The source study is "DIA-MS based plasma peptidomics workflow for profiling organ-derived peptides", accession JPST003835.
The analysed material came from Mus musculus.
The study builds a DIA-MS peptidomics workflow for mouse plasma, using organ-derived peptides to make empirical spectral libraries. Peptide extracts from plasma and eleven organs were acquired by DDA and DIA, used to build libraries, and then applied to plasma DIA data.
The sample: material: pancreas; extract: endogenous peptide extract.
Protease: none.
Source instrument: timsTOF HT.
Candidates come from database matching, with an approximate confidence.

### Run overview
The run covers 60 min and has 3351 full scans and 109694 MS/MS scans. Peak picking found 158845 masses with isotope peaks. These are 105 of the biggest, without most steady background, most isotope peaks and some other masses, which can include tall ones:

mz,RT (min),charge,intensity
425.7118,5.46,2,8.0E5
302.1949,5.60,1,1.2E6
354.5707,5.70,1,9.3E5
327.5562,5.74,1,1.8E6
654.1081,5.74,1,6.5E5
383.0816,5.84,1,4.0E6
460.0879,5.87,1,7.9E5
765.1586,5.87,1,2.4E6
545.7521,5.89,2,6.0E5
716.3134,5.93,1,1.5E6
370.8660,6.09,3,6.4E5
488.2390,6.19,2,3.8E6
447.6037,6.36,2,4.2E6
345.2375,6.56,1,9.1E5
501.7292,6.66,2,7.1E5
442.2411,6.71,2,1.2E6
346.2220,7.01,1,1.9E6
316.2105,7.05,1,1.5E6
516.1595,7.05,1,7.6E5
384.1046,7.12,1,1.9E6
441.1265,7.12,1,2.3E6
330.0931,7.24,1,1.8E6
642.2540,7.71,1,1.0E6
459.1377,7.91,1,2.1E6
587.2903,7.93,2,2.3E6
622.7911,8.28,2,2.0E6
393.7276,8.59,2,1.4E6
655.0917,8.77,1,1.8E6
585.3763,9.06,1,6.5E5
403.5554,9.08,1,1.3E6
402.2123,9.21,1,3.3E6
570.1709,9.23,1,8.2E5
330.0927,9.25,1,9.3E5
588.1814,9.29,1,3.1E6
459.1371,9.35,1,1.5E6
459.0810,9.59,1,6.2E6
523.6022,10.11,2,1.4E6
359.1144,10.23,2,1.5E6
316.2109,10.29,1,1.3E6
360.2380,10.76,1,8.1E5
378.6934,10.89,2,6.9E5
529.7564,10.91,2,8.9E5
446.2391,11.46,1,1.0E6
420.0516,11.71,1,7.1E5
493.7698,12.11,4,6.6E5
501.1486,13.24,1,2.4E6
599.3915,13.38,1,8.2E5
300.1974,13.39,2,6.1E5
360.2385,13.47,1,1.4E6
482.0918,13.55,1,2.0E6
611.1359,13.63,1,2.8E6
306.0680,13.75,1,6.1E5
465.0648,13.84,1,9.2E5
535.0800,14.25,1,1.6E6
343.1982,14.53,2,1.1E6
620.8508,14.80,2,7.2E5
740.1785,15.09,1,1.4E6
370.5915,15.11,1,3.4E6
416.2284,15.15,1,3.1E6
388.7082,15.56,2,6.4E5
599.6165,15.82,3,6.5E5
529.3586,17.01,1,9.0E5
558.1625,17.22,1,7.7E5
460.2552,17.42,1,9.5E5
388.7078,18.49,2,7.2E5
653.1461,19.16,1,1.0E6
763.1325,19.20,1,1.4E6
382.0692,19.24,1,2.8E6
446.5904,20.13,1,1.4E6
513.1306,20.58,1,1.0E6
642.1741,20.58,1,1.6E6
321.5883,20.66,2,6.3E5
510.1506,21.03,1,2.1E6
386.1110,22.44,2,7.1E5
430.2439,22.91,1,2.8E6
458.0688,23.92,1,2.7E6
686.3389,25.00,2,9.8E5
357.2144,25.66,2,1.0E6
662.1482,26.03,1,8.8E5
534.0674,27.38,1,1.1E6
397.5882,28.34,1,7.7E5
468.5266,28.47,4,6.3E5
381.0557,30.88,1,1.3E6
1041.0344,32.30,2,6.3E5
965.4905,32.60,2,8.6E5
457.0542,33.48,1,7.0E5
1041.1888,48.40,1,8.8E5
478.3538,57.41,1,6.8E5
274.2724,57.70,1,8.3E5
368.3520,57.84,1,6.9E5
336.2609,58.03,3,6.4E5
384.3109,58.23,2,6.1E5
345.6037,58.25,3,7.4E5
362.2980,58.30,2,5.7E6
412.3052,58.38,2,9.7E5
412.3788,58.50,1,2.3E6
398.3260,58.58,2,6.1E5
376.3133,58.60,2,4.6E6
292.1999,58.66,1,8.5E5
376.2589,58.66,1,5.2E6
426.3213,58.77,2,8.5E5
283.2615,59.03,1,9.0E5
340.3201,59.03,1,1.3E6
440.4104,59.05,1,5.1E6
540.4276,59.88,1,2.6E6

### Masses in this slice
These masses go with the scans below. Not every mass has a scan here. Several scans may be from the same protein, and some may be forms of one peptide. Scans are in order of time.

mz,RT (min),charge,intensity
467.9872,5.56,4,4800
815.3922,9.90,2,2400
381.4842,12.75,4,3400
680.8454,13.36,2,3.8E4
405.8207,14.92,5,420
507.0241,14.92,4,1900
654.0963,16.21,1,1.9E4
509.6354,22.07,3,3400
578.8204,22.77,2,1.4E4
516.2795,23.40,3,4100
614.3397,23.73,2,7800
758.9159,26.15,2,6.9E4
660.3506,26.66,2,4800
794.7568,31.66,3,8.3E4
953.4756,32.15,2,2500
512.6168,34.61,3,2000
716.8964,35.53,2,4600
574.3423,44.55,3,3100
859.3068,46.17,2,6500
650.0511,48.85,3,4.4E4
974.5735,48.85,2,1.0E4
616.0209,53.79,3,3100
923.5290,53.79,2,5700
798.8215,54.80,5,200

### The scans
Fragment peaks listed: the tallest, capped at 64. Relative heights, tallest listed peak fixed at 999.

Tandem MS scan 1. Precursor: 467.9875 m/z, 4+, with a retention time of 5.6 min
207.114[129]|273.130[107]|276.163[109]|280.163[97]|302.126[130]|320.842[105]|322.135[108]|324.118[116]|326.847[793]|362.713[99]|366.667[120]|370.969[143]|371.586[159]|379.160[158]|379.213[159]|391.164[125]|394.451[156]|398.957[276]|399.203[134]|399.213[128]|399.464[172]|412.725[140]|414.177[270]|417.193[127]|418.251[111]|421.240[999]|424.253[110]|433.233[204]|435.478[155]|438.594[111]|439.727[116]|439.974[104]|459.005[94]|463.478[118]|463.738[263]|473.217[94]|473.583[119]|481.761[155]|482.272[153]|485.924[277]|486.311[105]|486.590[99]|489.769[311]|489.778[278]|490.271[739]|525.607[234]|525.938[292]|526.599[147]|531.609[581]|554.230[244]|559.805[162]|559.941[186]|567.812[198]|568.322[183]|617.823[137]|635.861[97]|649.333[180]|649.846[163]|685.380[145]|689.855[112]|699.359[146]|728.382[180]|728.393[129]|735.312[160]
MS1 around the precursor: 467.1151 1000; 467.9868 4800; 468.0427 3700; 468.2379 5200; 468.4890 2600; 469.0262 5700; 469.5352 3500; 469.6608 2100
Candidates, best first:
1. [Acetyl]-AYHSAYGVHGSKHRTR (90%)
Protein: Protein YIF1A (Yif1a, Q91XB7)
Assignments: {"421.240": "y7(2+)", "326.847": "y8(3+)", "531.609": "y14(3+)", "489.769": "y8(2+)", "485.924": "y13(3+)", "398.957": "y14(4+)", "414.177": "b3", "463.738": "parent-NH3(4+)", "554.230": "b5-H2O", "433.233": "y11(3+)", "567.812": "y10(2+)", "728.382": "y13(2+)", "735.312": "b6", "379.160": "internal SAYG", "412.725": "y7-NH3(2+)", "463.478": "parent-H2O(4+)", "439.727": "y15(4+)", "276.163": "y2", "439.974": "y15(4+) M+1"}

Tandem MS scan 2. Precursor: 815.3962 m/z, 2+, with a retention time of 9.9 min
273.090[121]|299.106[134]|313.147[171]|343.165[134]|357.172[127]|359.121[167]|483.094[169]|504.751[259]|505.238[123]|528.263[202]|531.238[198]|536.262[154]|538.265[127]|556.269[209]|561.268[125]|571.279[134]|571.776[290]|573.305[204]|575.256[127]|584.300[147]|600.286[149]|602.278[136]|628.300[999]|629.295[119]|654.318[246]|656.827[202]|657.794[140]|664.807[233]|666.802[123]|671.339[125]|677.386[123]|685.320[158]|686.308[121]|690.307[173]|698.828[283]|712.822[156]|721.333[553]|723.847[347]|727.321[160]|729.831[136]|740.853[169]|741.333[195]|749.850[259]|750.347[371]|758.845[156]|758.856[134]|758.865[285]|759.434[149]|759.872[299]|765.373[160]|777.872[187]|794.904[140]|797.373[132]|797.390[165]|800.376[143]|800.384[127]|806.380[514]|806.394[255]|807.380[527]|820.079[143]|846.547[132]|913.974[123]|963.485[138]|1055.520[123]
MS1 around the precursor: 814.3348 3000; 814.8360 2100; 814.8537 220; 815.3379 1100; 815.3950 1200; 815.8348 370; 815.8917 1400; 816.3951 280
Candidates, best first:
1. [Acetyl]-AAQKDQQKDAEGEGL (99%)
Protein: Prenylated Rab acceptor protein 1 (Rabac1, Q9Z0S9)
Assignments: {"628.300": "b11(2+)", "721.333": "b13(2+)", "806.380": "parent-H2O(2+)", "750.347": "y14-NH3(2+)", "758.865": "y14(2+)", "749.850": "b14(2+)", "556.269": "b5", "528.263": "b9(2+)", "741.333": "b14-NH3(2+)", "690.307": "y7", "313.147": "b3", "712.822": "b13-NH3(2+)", "800.376": "y8-H2O", "357.172": "y4-H2O", "538.265": "b5-H2O", "575.256": "y6", "1055.520": "b9"}

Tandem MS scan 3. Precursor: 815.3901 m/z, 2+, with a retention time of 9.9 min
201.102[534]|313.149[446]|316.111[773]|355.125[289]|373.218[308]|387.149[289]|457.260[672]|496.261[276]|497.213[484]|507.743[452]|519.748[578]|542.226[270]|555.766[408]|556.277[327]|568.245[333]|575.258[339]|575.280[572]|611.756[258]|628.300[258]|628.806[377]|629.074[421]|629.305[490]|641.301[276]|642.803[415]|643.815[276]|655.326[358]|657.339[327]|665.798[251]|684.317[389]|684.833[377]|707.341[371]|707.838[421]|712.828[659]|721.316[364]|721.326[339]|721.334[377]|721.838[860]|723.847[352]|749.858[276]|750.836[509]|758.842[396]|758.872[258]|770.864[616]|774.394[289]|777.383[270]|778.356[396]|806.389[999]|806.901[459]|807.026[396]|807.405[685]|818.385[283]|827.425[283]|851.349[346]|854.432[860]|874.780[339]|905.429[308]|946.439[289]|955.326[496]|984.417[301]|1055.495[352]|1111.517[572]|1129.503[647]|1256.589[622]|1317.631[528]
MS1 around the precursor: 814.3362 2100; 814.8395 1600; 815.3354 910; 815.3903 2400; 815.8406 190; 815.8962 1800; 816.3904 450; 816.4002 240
The same precursor as scan 2 and at about the same time. Recurring here: scan 2's b3, b5, b11(2+), b13(2+), y6 and y14(2+).
Candidates, best first:
1. [Acetyl]-AAQKDQQKDAEGEGL (99%)
Protein: Prenylated Rab acceptor protein 1 (Rabac1, Q9Z0S9)
Assignments: {"806.389": "parent-H2O(2+)", "316.111": "internal DAE", "712.828": "b13-NH3(2+)", "519.748": "b9-NH3(2+)", "1317.631": "y12", "629.305": "b11(2+) M+2", "313.149": "b3", "684.317": "b6", "628.806": "b11(2+) M+1", "721.334": "b13(2+)", "1055.495": "b9", "575.258": "y6", "556.277": "b5", "387.149": "internal AEGE", "946.439": "y9", "818.385": "y8", "749.858": "y14-H2O(2+)", "628.300": "b11(2+)", "758.872": "y14(2+)"}

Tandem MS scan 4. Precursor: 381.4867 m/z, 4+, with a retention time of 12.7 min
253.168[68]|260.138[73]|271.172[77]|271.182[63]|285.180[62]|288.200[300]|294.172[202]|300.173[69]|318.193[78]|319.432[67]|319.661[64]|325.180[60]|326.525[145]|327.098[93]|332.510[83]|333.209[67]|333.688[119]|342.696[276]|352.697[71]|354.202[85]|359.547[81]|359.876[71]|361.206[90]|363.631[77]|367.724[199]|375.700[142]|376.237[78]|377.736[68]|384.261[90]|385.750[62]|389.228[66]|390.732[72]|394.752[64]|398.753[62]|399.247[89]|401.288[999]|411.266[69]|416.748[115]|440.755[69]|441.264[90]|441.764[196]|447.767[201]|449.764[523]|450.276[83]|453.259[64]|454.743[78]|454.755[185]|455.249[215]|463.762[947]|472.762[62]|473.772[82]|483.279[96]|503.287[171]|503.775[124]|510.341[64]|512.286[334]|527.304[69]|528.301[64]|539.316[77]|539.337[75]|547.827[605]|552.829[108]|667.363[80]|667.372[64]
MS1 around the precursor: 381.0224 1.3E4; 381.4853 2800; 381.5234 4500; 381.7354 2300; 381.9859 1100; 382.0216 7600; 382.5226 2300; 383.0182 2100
Candidates, best first:
1. ENRKRIEPVLIR (99%)
Protein: Serine protease inhibitor Kazal-type 1 (Spink1, P09036)
Assignments: {"401.288": "y3", "463.762": "b7(2+)", "512.286": "b8(2+)", "288.200": "y2", "342.696": "b5(2+)", "455.249": "b7-NH3(2+)", "454.755": "b7-H2O(2+)", "503.287": "b8-H2O(2+)", "503.775": "b8-NH3(2+)", "333.688": "b5-H2O(2+)", "384.261": "y3-NH3", "399.247": "b6(2+)", "450.276": "b11(3+)", "667.363": "b5-NH3", "271.172": "y2-NH3", "390.732": "b6-NH3(2+)", "411.266": "y7-H2O(2+)"}

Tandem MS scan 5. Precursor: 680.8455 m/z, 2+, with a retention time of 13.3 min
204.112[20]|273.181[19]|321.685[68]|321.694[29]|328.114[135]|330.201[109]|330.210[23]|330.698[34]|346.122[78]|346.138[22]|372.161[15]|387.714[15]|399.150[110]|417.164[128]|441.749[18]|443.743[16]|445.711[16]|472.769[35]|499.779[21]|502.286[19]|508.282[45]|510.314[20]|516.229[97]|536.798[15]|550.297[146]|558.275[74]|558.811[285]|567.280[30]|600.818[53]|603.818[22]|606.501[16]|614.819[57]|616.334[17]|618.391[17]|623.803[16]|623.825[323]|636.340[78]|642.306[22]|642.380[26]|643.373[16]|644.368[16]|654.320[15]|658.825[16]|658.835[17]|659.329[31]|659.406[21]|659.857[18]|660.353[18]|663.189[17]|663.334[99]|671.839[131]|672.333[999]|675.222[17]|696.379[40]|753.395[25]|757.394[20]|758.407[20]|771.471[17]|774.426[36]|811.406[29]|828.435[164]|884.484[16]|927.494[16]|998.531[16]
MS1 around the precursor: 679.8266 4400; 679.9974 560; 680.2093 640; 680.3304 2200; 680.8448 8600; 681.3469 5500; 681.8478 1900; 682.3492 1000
Candidates, best first:
1. [Acetyl]-SDTAVADTRRLN (99%)
Protein: Sorting nexin-12 (Snx12, O70493)
Assignments: {"672.333": "parent-NH3(2+)", "558.811": "y10(2+)", "828.435": "y7-NH3", "550.297": "y10-NH3(2+)", "328.114": "b3-H2O", "671.839": "parent-H2O(2+)", "417.164": "b4", "399.150": "b4-H2O", "516.229": "b5", "346.122": "b3", "558.275": "b10(2+)", "614.819": "b11(2+)", "508.282": "y9(2+)", "774.426": "y6", "472.769": "y8(2+)", "642.380": "y5-NH3", "659.406": "y5", "499.779": "y9-NH3(2+)", "757.394": "y6-NH3", "616.334": "y11(2+)", "998.531": "y9-NH3", "927.494": "y8-NH3", "387.714": "y6(2+)"}

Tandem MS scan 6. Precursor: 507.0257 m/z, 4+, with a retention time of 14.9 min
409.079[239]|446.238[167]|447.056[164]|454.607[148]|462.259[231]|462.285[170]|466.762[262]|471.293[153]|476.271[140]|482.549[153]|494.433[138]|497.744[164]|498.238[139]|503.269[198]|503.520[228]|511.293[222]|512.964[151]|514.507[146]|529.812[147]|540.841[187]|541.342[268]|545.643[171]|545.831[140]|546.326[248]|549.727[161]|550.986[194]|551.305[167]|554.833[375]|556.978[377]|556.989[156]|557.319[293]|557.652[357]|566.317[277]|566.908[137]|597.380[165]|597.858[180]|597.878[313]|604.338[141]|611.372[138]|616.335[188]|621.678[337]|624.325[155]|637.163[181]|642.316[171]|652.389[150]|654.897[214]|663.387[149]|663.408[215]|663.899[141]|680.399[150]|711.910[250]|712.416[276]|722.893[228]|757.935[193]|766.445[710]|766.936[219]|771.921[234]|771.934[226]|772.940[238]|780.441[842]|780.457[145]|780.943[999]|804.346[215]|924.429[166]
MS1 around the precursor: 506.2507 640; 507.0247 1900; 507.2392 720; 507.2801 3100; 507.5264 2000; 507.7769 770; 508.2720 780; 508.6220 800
Candidates, best first:
1. VEVKRPRGVSLSNHHFY (90%)
Protein: Glucosidase 2 subunit beta (Prkcsh, O08795)
Assignments: {"780.943": "b14(2+) M+1", "780.441": "b14(2+)", "554.833": "b10(2+)", "566.317": "b15(3+)", "712.416": "b13(2+) M+1", "711.910": "b13(2+)", "546.326": "b10-NH3(2+)", "771.934": "b14-NH3(2+)", "804.346": "y6", "654.897": "b12(2+)", "545.831": "b10-H2O(2+)", "611.372": "b11(2+)"}

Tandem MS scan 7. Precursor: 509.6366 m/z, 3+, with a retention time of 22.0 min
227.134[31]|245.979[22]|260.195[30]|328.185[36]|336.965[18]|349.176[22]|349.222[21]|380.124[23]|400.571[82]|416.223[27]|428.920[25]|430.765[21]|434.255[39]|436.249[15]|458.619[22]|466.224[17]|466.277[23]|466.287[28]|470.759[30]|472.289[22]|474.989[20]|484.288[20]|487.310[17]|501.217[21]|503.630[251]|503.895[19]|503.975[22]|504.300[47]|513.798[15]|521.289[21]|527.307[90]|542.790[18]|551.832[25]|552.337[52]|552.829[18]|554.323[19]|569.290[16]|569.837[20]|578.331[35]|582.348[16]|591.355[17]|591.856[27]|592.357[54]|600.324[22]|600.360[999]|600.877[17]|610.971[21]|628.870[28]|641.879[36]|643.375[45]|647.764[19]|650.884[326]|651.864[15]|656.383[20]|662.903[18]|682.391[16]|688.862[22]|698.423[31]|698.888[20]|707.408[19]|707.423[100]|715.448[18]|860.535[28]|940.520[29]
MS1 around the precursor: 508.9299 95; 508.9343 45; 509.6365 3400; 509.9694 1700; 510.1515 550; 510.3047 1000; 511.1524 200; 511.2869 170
Candidates, best first:
1. [Acetyl]-ALTPELSRQTKLK (99%)
Protein: Sulfotransferase 1C2 (Sult1c2, Q9D939)
Assignments: {"600.360": "y10(2+)", "650.884": "y11(2+)", "503.630": "parent-H2O(3+)", "707.423": "y12(2+)", "400.571": "y10(3+)", "434.255": "y11(3+)", "641.879": "y11-H2O(2+)", "328.185": "b3", "698.423": "y12-H2O(2+)", "260.195": "y2", "860.535": "y7", "591.856": "y10-NH3(2+)", "551.832": "y9(2+)", "430.765": "y7(2+)", "591.355": "y10-H2O(2+)", "487.310": "y8(2+)", "682.391": "b12-NH3(2+)"}

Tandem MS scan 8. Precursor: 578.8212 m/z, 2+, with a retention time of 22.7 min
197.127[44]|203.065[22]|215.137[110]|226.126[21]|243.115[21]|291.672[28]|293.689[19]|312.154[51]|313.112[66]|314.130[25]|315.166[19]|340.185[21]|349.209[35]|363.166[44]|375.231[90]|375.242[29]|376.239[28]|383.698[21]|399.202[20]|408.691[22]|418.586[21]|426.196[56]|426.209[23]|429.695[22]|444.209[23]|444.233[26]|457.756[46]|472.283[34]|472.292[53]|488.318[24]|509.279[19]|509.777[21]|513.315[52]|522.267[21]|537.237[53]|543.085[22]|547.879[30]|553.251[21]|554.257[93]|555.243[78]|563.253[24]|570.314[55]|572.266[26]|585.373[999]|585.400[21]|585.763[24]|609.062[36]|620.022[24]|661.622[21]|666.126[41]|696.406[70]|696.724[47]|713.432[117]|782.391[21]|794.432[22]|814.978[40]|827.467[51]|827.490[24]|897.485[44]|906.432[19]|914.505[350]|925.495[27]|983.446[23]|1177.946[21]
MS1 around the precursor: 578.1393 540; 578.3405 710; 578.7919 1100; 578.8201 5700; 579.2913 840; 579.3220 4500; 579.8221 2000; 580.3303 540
Candidates, best first:
1. EISNQPLSRL (99%)
Protein: CUB and zona pellucida-like domain-containing protein 1 (Cuzd1, P70412)
Assignments: {"585.373": "y5", "914.505": "y8", "713.432": "y6", "215.137": "a2", "554.257": "b5-H2O", "375.231": "y3", "555.243": "b5-NH3", "696.406": "y6-NH3", "426.196": "b4-H2O", "570.314": "parent-NH3(2+)", "312.154": "b3-H2O", "827.467": "y7", "457.756": "y8(2+)", "897.485": "y8-NH3", "572.266": "b5", "488.318": "y4", "444.209": "b4", "315.166": "internal ISN"}

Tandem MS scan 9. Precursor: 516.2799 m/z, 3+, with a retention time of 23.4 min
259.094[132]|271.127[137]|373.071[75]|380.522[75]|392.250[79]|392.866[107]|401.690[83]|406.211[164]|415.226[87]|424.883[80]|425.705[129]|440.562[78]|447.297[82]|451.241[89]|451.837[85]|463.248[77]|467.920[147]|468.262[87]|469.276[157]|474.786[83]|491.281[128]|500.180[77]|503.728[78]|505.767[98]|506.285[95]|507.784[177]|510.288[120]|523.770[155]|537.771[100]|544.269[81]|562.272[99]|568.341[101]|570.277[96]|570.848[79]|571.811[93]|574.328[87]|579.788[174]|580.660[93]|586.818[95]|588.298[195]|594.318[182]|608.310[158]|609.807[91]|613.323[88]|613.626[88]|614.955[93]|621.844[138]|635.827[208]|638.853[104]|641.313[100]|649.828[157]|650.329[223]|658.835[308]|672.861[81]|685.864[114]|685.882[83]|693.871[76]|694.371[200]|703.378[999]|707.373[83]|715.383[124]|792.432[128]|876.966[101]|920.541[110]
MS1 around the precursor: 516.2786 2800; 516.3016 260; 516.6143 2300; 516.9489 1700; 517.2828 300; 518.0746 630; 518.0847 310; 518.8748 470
Candidates, best first:
1. [Acetyl]-VEEVQKHSVHTLV (99%)
Protein: Pleiotropic regulator 1 (Plrg1, Q922V4)
Assignments: {"703.378": "y12(2+)", "658.835": "b11(2+)", "650.329": "b11-NH3(2+)", "694.371": "y12-H2O(2+)", "608.310": "b10(2+)", "469.276": "y4", "649.828": "b11-H2O(2+)", "271.127": "b2", "792.432": "y7", "715.383": "b12(2+)", "920.541": "y8", "638.853": "y11(2+)", "568.341": "y5", "574.328": "y10(2+)"}

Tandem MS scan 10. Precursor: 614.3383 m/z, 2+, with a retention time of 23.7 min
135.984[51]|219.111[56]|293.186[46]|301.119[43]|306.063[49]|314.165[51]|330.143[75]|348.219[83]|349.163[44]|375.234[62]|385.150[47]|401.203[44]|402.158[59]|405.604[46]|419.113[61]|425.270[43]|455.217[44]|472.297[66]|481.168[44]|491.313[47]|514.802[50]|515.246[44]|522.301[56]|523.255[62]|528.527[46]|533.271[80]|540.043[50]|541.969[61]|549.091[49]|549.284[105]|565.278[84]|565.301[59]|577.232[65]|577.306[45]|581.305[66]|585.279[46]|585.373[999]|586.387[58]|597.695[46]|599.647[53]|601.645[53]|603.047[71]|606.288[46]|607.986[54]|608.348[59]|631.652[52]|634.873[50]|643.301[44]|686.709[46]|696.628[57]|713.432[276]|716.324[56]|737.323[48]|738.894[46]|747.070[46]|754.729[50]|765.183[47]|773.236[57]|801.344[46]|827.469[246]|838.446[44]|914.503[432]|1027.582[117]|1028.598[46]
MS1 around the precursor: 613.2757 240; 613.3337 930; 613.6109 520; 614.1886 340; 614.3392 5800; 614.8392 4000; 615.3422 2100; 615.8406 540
Compared with scan 8, the neutral mass is about 71.03 Da heavier. The peaks in common include scan 8's y3, y5, y6, y7 and y8. Shifted by that mass: scan 8's b4 to 515.246 (b5 here), b5 to 643.301 (b6 here).
Candidates, best first:
1. AEISNQPLSRL (99%)
Protein: CUB and zona pellucida-like domain-containing protein 1 (Cuzd1, P70412)
Assignments: {"585.373": "y5", "914.503": "y8", "713.432": "y6", "827.469": "y7", "1027.582": "y9", "348.219": "y6-H2O(2+)", "330.143": "internal SNQ", "375.234": "y3", "293.186": "y5(2+)", "401.203": "b4", "515.246": "b5", "643.301": "b6"}

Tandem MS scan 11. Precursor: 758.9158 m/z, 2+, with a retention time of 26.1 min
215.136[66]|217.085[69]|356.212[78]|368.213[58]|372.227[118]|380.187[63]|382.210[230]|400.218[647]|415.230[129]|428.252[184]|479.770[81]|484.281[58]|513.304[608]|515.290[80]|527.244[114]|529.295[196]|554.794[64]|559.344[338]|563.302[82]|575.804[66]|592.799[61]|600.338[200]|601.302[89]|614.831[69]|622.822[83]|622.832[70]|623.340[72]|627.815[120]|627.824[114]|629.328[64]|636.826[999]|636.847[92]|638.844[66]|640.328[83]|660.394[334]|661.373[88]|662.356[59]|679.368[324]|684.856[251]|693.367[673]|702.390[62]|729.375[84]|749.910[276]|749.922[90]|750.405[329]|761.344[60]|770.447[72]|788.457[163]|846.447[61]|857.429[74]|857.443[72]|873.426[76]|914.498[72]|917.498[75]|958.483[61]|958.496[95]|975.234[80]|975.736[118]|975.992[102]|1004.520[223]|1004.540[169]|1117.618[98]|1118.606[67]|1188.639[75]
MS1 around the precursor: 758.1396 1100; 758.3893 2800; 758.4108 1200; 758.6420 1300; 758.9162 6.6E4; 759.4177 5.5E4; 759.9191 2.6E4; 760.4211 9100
Candidates, best first:
1. [Acetyl]-SAKAISEQTGKELL (99%)
Protein: ATP-citrate synthase (Acly, Q91V92)
Assignments: {"636.826": "b12(2+)", "693.367": "b13(2+)", "400.218": "b4", "513.304": "b5", "559.344": "y5", "660.394": "y6", "750.405": "parent-NH3(2+)", "749.910": "parent-H2O(2+)", "684.856": "b13-NH3(2+)", "382.210": "b4-H2O", "1004.520": "y9", "600.338": "b6", "428.252": "internal GKEL", "788.457": "y7", "415.230": "internal QTGK", "372.227": "a4", "627.824": "b12-H2O(2+)", "1117.618": "y10", "729.375": "b7", "563.302": "b11-H2O(2+)", "356.212": "y3-H2O", "917.498": "y8", "1188.639": "y11", "770.447": "y7-H2O", "857.443": "b8", "958.483": "b9"}

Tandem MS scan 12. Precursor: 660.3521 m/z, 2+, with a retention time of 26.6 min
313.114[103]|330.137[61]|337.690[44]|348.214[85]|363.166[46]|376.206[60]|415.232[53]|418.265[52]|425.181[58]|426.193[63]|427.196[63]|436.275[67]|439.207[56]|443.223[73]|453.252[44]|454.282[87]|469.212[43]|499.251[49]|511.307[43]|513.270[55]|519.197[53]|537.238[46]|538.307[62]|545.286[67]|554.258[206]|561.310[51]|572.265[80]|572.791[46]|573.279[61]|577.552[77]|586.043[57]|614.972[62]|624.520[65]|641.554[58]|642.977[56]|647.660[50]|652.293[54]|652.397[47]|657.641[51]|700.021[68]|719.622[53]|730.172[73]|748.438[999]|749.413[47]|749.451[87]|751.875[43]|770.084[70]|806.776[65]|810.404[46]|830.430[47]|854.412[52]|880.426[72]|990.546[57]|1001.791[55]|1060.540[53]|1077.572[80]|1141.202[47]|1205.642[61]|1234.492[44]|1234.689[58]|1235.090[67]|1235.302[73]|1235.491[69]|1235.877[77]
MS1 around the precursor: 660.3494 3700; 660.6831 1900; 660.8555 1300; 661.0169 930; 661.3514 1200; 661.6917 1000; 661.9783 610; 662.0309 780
Relative to scan 8, the neutral mass is about 163.06 Da heavier. Shared peaks include scan 8's b5. Shifted by that mass: that scan's y5 to 748.438 (y6 here), y7 to 990.546 (y8 here), y8 to 1077.572 (y9 here).
Candidates, best first:
1. EISNQPLSRLY (95%)
Protein: CUB and zona pellucida-like domain-containing protein 1 (Cuzd1, P70412)
Assignments: {"748.438": "y6", "554.258": "b5-H2O", "454.282": "internal PLSR", "572.265": "b5", "1077.572": "y9", "443.223": "internal ISNQ", "426.193": "b4-H2O", "427.196": "internal SNQP", "538.307": "y4", "990.546": "y8", "513.270": "b9(2+)", "652.293": "b6-NH3", "1060.540": "y9-NH3", "561.310": "b10-NH3(2+)"}

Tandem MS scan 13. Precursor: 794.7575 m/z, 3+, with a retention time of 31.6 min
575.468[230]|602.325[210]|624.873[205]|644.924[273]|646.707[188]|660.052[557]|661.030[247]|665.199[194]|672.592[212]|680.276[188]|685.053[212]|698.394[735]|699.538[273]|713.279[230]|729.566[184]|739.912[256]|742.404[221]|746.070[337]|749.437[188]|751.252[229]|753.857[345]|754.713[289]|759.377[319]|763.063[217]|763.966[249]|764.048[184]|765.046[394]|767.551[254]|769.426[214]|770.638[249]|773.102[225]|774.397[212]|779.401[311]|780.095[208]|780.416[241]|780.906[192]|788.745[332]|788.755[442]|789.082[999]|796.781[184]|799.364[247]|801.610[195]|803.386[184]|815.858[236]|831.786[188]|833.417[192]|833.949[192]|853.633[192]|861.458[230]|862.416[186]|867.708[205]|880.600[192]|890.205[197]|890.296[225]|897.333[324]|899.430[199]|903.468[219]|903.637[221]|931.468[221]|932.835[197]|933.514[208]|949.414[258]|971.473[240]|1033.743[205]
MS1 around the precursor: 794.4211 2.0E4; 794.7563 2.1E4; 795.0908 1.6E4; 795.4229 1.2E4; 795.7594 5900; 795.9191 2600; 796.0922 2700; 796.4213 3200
Candidates, best first: unassigned

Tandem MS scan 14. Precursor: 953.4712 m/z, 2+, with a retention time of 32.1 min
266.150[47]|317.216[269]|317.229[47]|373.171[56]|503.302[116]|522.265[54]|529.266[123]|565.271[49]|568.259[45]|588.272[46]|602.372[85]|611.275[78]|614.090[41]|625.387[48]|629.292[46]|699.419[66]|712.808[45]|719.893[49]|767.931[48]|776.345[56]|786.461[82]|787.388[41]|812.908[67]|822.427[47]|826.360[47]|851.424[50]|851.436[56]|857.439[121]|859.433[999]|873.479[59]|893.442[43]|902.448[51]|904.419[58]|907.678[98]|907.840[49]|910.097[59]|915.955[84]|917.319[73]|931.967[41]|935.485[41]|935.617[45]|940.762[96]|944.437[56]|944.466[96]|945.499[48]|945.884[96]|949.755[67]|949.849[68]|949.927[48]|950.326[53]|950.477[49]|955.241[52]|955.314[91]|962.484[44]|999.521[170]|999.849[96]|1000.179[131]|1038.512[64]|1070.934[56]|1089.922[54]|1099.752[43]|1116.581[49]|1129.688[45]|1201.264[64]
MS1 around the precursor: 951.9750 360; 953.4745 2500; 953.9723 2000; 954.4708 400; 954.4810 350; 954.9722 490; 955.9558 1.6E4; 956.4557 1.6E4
Candidates, best first:
1. STPQSQFQESSPVWKLG (99%)
Protein: Methylmalonyl-CoA epimerase, mitochondrial (Mcee, Q9D1I5)
Assignments: {"859.433": "y15(2+)", "317.216": "y3", "503.302": "y4", "944.466": "parent-H2O(2+)", "602.372": "y5", "915.955": "b16(2+)", "786.461": "y7", "611.275": "b6-H2O", "699.419": "y6", "873.479": "y8", "904.419": "b8", "776.345": "b7", "629.292": "b6"}

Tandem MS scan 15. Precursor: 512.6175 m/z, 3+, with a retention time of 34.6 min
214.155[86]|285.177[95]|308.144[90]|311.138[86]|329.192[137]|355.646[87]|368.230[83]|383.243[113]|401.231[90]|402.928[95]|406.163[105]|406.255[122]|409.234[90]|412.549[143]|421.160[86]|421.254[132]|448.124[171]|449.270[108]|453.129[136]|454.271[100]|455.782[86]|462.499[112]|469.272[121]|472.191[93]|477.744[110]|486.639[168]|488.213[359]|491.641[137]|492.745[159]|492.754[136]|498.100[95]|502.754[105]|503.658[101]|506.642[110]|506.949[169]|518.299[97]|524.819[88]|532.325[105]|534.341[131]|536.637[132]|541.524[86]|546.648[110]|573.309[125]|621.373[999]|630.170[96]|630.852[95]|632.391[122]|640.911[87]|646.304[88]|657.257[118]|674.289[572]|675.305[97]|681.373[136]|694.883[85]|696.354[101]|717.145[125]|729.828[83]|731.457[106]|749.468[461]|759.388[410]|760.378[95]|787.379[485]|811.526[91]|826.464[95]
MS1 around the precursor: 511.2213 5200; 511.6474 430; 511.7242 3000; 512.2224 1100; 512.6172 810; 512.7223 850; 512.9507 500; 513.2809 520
Candidates, best first:
1. REDSWLKSLFVR (99%)
Protein: Protein NipSnap homolog 2 (Nipsnap2, O55126)
Assignments: {"621.373": "y5", "674.289": "b5", "787.379": "b6", "749.468": "y6", "488.213": "b4", "492.745": "b8-H2O(2+)", "681.373": "b11(2+)", "421.254": "y3", "534.341": "y4", "657.257": "b5-NH3", "731.457": "y6-H2O", "524.819": "y8(2+)"}

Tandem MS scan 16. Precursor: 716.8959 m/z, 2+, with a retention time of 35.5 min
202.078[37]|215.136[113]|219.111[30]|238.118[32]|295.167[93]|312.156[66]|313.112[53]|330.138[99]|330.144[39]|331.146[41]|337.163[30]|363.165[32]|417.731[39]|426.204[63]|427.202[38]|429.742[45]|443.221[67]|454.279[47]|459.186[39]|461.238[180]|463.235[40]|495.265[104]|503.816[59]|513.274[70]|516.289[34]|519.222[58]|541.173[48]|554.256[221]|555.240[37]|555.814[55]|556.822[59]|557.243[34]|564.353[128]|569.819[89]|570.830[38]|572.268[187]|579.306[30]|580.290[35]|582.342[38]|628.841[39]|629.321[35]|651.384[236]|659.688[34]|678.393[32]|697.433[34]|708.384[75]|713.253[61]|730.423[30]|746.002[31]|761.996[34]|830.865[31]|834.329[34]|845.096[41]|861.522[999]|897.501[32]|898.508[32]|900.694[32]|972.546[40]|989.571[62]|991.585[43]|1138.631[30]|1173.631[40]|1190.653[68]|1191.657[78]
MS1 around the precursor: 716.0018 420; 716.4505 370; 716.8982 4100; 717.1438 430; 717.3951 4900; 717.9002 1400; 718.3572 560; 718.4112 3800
Against scan 12, this peptide measures about 113.09 Da heavier. The peaks in common include that scan's b5 and b9(2+). Shifted by that mass: scan 12's y4 to 651.384 (y5 here), y6 to 861.522 (y7 here), y9 to 1190.653 (y10 here).
Candidates, best first:
1. EISNQPLSRLYL (99%)
Protein: CUB and zona pellucida-like domain-containing protein 1 (Cuzd1, P70412)
Assignments: {"861.522": "y7", "651.384": "y5", "554.256": "b5-H2O", "572.268": "b5", "564.353": "y4", "215.136": "a2", "295.167": "y2", "569.819": "b10(2+)", "1191.657": "y10 M+1", "708.384": "parent-NH3(2+)", "513.274": "b9(2+)", "1190.653": "y10", "312.156": "b3-H2O", "426.204": "b4-H2O", "989.571": "y8", "454.279": "internal PLSR", "1173.631": "y10-NH3", "972.546": "y8-NH3", "330.144": "internal SNQ", "555.240": "b5-NH3", "1138.631": "b10", "730.423": "internal PLSRLY"}

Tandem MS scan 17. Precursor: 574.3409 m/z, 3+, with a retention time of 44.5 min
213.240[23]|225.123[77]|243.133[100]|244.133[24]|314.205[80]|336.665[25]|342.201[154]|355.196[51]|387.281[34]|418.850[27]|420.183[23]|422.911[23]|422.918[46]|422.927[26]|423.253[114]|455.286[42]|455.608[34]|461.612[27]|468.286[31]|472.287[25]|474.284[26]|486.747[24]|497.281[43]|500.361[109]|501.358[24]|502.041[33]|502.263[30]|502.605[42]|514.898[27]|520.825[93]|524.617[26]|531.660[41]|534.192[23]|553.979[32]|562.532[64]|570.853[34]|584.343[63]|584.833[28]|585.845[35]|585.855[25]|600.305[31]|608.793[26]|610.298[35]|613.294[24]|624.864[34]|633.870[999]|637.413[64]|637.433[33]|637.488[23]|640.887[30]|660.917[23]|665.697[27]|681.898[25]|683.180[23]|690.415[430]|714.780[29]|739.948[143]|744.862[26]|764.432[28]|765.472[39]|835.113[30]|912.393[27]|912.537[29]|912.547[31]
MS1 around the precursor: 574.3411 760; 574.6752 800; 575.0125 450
Candidates, best first:
1. [Acetyl]-SLVIPEKFQHILRV (99%)
Protein: Small ribosomal subunit protein uS13 (Rps18, P62270)
Assignments: {"633.870": "y10(2+)", "690.415": "y11(2+)", "342.201": "b3", "739.948": "y12(2+)", "500.361": "y4", "243.133": "b2", "520.825": "y8(2+)", "314.205": "a3", "225.123": "b2-H2O", "637.413": "y5", "355.196": "internal PEK", "455.286": "b4", "765.472": "y6", "624.864": "y10-H2O(2+)", "502.263": "internal PEKF", "912.537": "y7", "681.898": "y11-NH3(2+)"}

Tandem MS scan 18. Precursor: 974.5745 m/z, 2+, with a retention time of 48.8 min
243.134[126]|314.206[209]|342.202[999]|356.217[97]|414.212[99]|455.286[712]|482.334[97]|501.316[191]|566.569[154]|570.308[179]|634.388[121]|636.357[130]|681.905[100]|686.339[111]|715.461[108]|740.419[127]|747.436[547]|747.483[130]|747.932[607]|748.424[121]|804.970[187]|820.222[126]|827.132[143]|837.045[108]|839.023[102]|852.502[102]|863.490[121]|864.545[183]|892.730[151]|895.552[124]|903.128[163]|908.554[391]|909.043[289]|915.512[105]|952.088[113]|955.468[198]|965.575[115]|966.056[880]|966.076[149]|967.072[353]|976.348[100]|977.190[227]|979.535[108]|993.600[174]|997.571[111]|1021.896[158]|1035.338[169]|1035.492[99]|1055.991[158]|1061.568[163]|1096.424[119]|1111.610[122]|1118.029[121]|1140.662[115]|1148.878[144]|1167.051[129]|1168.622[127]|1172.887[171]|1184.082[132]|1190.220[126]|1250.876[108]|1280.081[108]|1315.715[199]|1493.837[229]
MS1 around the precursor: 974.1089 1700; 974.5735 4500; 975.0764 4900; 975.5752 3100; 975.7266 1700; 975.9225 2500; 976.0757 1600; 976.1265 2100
Against scan 17, the neutral mass is about 227.13 Da heavier. The peaks in common include that scan's b2, b3 and b4. Shifted by that mass, divided by the ion's charge: scan 17's y5 to 864.545 (y7 here), y8(2+) to 634.388 (y10(2+) here), y10(2+) to 747.436 (y12(2+) here).
Candidates, best first:
1. [Acetyl]-SLVIPEKFQHILRVLN (90%)
Protein: Small ribosomal subunit protein uS13 (Rps18, P62270)
Assignments: {"342.202": "b3", "966.056": "parent-NH3(2+)", "455.286": "b4", "747.932": "y12(2+) M+1", "747.436": "y12(2+)", "908.554": "b15(2+)", "314.206": "a3", "501.316": "y4", "864.545": "y7", "966.076": "parent-H2O(2+) M+1", "243.134": "b2", "634.388": "y10(2+)", "965.575": "parent-H2O(2+)"}

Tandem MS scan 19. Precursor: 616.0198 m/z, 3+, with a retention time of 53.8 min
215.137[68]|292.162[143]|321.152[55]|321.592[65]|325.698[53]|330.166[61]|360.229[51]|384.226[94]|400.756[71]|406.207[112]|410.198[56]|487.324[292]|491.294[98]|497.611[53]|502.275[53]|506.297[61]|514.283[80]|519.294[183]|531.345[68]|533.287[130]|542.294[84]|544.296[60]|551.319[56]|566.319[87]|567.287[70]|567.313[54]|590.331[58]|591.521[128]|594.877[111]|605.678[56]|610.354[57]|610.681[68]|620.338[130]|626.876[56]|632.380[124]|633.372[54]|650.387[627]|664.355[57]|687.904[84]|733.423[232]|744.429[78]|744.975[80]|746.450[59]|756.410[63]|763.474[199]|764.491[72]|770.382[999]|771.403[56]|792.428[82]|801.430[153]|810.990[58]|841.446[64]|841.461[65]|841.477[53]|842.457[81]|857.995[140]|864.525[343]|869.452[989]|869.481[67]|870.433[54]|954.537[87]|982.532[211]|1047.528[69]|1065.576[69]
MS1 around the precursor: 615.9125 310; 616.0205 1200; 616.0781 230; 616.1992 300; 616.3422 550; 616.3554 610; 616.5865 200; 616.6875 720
Candidates, best first:
1. [Acetyl]-ANSLRGEVLTLYKNLL (99%)
Protein: Electron transfer flavoprotein regulatory factor 1 (Etfrf1, Q91V16)
Assignments: {"770.382": "b7", "869.452": "b8", "650.387": "y5", "864.525": "y7", "487.324": "y4", "982.532": "b9", "763.474": "y6", "519.294": "internal LYKN", "801.430": "b14(2+)", "857.995": "y15-H2O(2+)", "533.287": "b10-H2O(2+)", "406.207": "internal YKN", "954.537": "a9", "542.294": "b10(2+)", "792.428": "b14-H2O(2+)", "567.287": "b5-NH3", "1065.576": "b10-H2O", "506.297": "internal TLYK", "746.450": "y6-NH3", "590.331": "b11-NH3(2+)", "610.354": "parent-NH3(3+)", "410.198": "b4-H2O", "325.698": "y5(2+)"}

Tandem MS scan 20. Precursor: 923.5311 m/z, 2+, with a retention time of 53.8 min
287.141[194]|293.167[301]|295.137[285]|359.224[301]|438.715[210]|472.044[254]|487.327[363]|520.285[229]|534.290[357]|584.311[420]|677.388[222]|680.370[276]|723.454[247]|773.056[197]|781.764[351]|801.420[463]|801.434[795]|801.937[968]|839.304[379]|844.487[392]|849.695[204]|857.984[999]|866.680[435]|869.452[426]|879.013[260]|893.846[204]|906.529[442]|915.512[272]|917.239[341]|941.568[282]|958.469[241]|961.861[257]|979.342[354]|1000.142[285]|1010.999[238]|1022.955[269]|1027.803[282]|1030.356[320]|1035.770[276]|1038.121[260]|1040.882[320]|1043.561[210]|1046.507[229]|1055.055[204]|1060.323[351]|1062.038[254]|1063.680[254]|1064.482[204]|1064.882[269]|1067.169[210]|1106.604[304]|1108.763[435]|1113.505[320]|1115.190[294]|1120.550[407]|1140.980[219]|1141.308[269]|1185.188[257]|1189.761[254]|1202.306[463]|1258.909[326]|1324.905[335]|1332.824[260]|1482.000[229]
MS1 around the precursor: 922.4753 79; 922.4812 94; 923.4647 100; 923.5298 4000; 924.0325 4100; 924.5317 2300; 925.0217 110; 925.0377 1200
The same neutral mass as scan 19, in a different charge state and at about the same time. The peaks in common include that scan's b8, b14(2+) and y4.
Candidates, best first:
1. [Acetyl]-ANSLRGEVLTLYKNLL (90%)
Protein: Electron transfer flavoprotein regulatory factor 1 (Etfrf1, Q91V16)
Assignments: {"857.984": "b15(2+)", "801.937": "b14(2+) M+1", "801.434": "b14(2+)", "869.452": "b8", "584.311": "b5", "487.327": "y4", "680.370": "b12(2+)"}

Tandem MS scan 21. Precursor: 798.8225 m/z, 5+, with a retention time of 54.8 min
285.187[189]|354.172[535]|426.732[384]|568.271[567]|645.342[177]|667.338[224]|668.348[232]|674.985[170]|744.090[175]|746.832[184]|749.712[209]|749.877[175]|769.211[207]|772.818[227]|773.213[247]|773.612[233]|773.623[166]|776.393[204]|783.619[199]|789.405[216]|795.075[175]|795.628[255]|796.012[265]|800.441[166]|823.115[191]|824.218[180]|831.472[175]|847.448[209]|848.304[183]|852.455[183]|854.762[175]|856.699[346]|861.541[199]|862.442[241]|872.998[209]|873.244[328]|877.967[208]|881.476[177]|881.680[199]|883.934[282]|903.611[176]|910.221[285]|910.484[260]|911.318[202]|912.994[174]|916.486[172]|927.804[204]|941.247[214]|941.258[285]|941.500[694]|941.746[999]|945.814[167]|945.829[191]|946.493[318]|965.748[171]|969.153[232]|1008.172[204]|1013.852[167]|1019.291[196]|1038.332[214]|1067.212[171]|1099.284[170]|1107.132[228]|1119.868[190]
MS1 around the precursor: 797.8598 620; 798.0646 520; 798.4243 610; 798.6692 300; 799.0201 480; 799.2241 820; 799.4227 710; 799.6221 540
Candidates, best first: not identified

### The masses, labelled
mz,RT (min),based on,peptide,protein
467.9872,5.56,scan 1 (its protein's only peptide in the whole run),[Acetyl]-AYHSAYGVHGSKHRTR,Yif1a (rests on one peptide)
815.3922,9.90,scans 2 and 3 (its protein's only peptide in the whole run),[Acetyl]-AAQKDQQKDAEGEGL,Rabac1 (rests on one peptide)
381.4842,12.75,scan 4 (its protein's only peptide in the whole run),ENRKRIEPVLIR,Spink1 (rests on one peptide)
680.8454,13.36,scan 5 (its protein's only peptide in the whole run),[Acetyl]-SDTAVADTRRLN,Snx12 (rests on one peptide)
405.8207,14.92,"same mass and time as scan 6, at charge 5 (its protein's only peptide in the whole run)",VEVKRPRGVSLSNHHFY,Prkcsh (rests on one peptide)
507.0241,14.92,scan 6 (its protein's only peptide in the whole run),VEVKRPRGVSLSNHHFY,Prkcsh (rests on one peptide)
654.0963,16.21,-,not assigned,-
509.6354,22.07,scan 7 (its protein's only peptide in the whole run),[Acetyl]-ALTPELSRQTKLK,Sult1c2 (rests on one peptide)
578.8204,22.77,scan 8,EISNQPLSRL,Cuzd1
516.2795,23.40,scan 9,[Acetyl]-VEEVQKHSVHTLV,Plrg1
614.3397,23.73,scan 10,AEISNQPLSRL,Cuzd1
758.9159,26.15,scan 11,[Acetyl]-SAKAISEQTGKELL,Acly
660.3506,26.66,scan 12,EISNQPLSRLY,Cuzd1
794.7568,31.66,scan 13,not assigned,-
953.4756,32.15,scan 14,STPQSQFQESSPVWKLG,Mcee
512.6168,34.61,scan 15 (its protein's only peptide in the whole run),REDSWLKSLFVR,Nipsnap2 (rests on one peptide)
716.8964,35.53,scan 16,EISNQPLSRLYL,Cuzd1
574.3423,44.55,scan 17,[Acetyl]-SLVIPEKFQHILRV,Rps18
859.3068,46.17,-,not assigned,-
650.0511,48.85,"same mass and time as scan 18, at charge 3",[Acetyl]-SLVIPEKFQHILRVLN,Rps18
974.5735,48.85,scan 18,[Acetyl]-SLVIPEKFQHILRVLN,Rps18
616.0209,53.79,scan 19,[Acetyl]-ANSLRGEVLTLYKNLL,Etfrf1
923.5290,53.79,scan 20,[Acetyl]-ANSLRGEVLTLYKNLL,Etfrf1
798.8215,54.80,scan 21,not assigned,-

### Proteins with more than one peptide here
- Scans 8, 10, 12 and 16: 4 peptides of CUB and zona pellucida-like domain-containing protein 1 (Cuzd1, P70412). These scans cover residues 559-571 of its 607 residues.
- Scans 17 and 18: 2 peptides of Small ribosomal subunit protein uS13 (Rps18, P62270). These scans cover residues 2-17 of its 152 residues.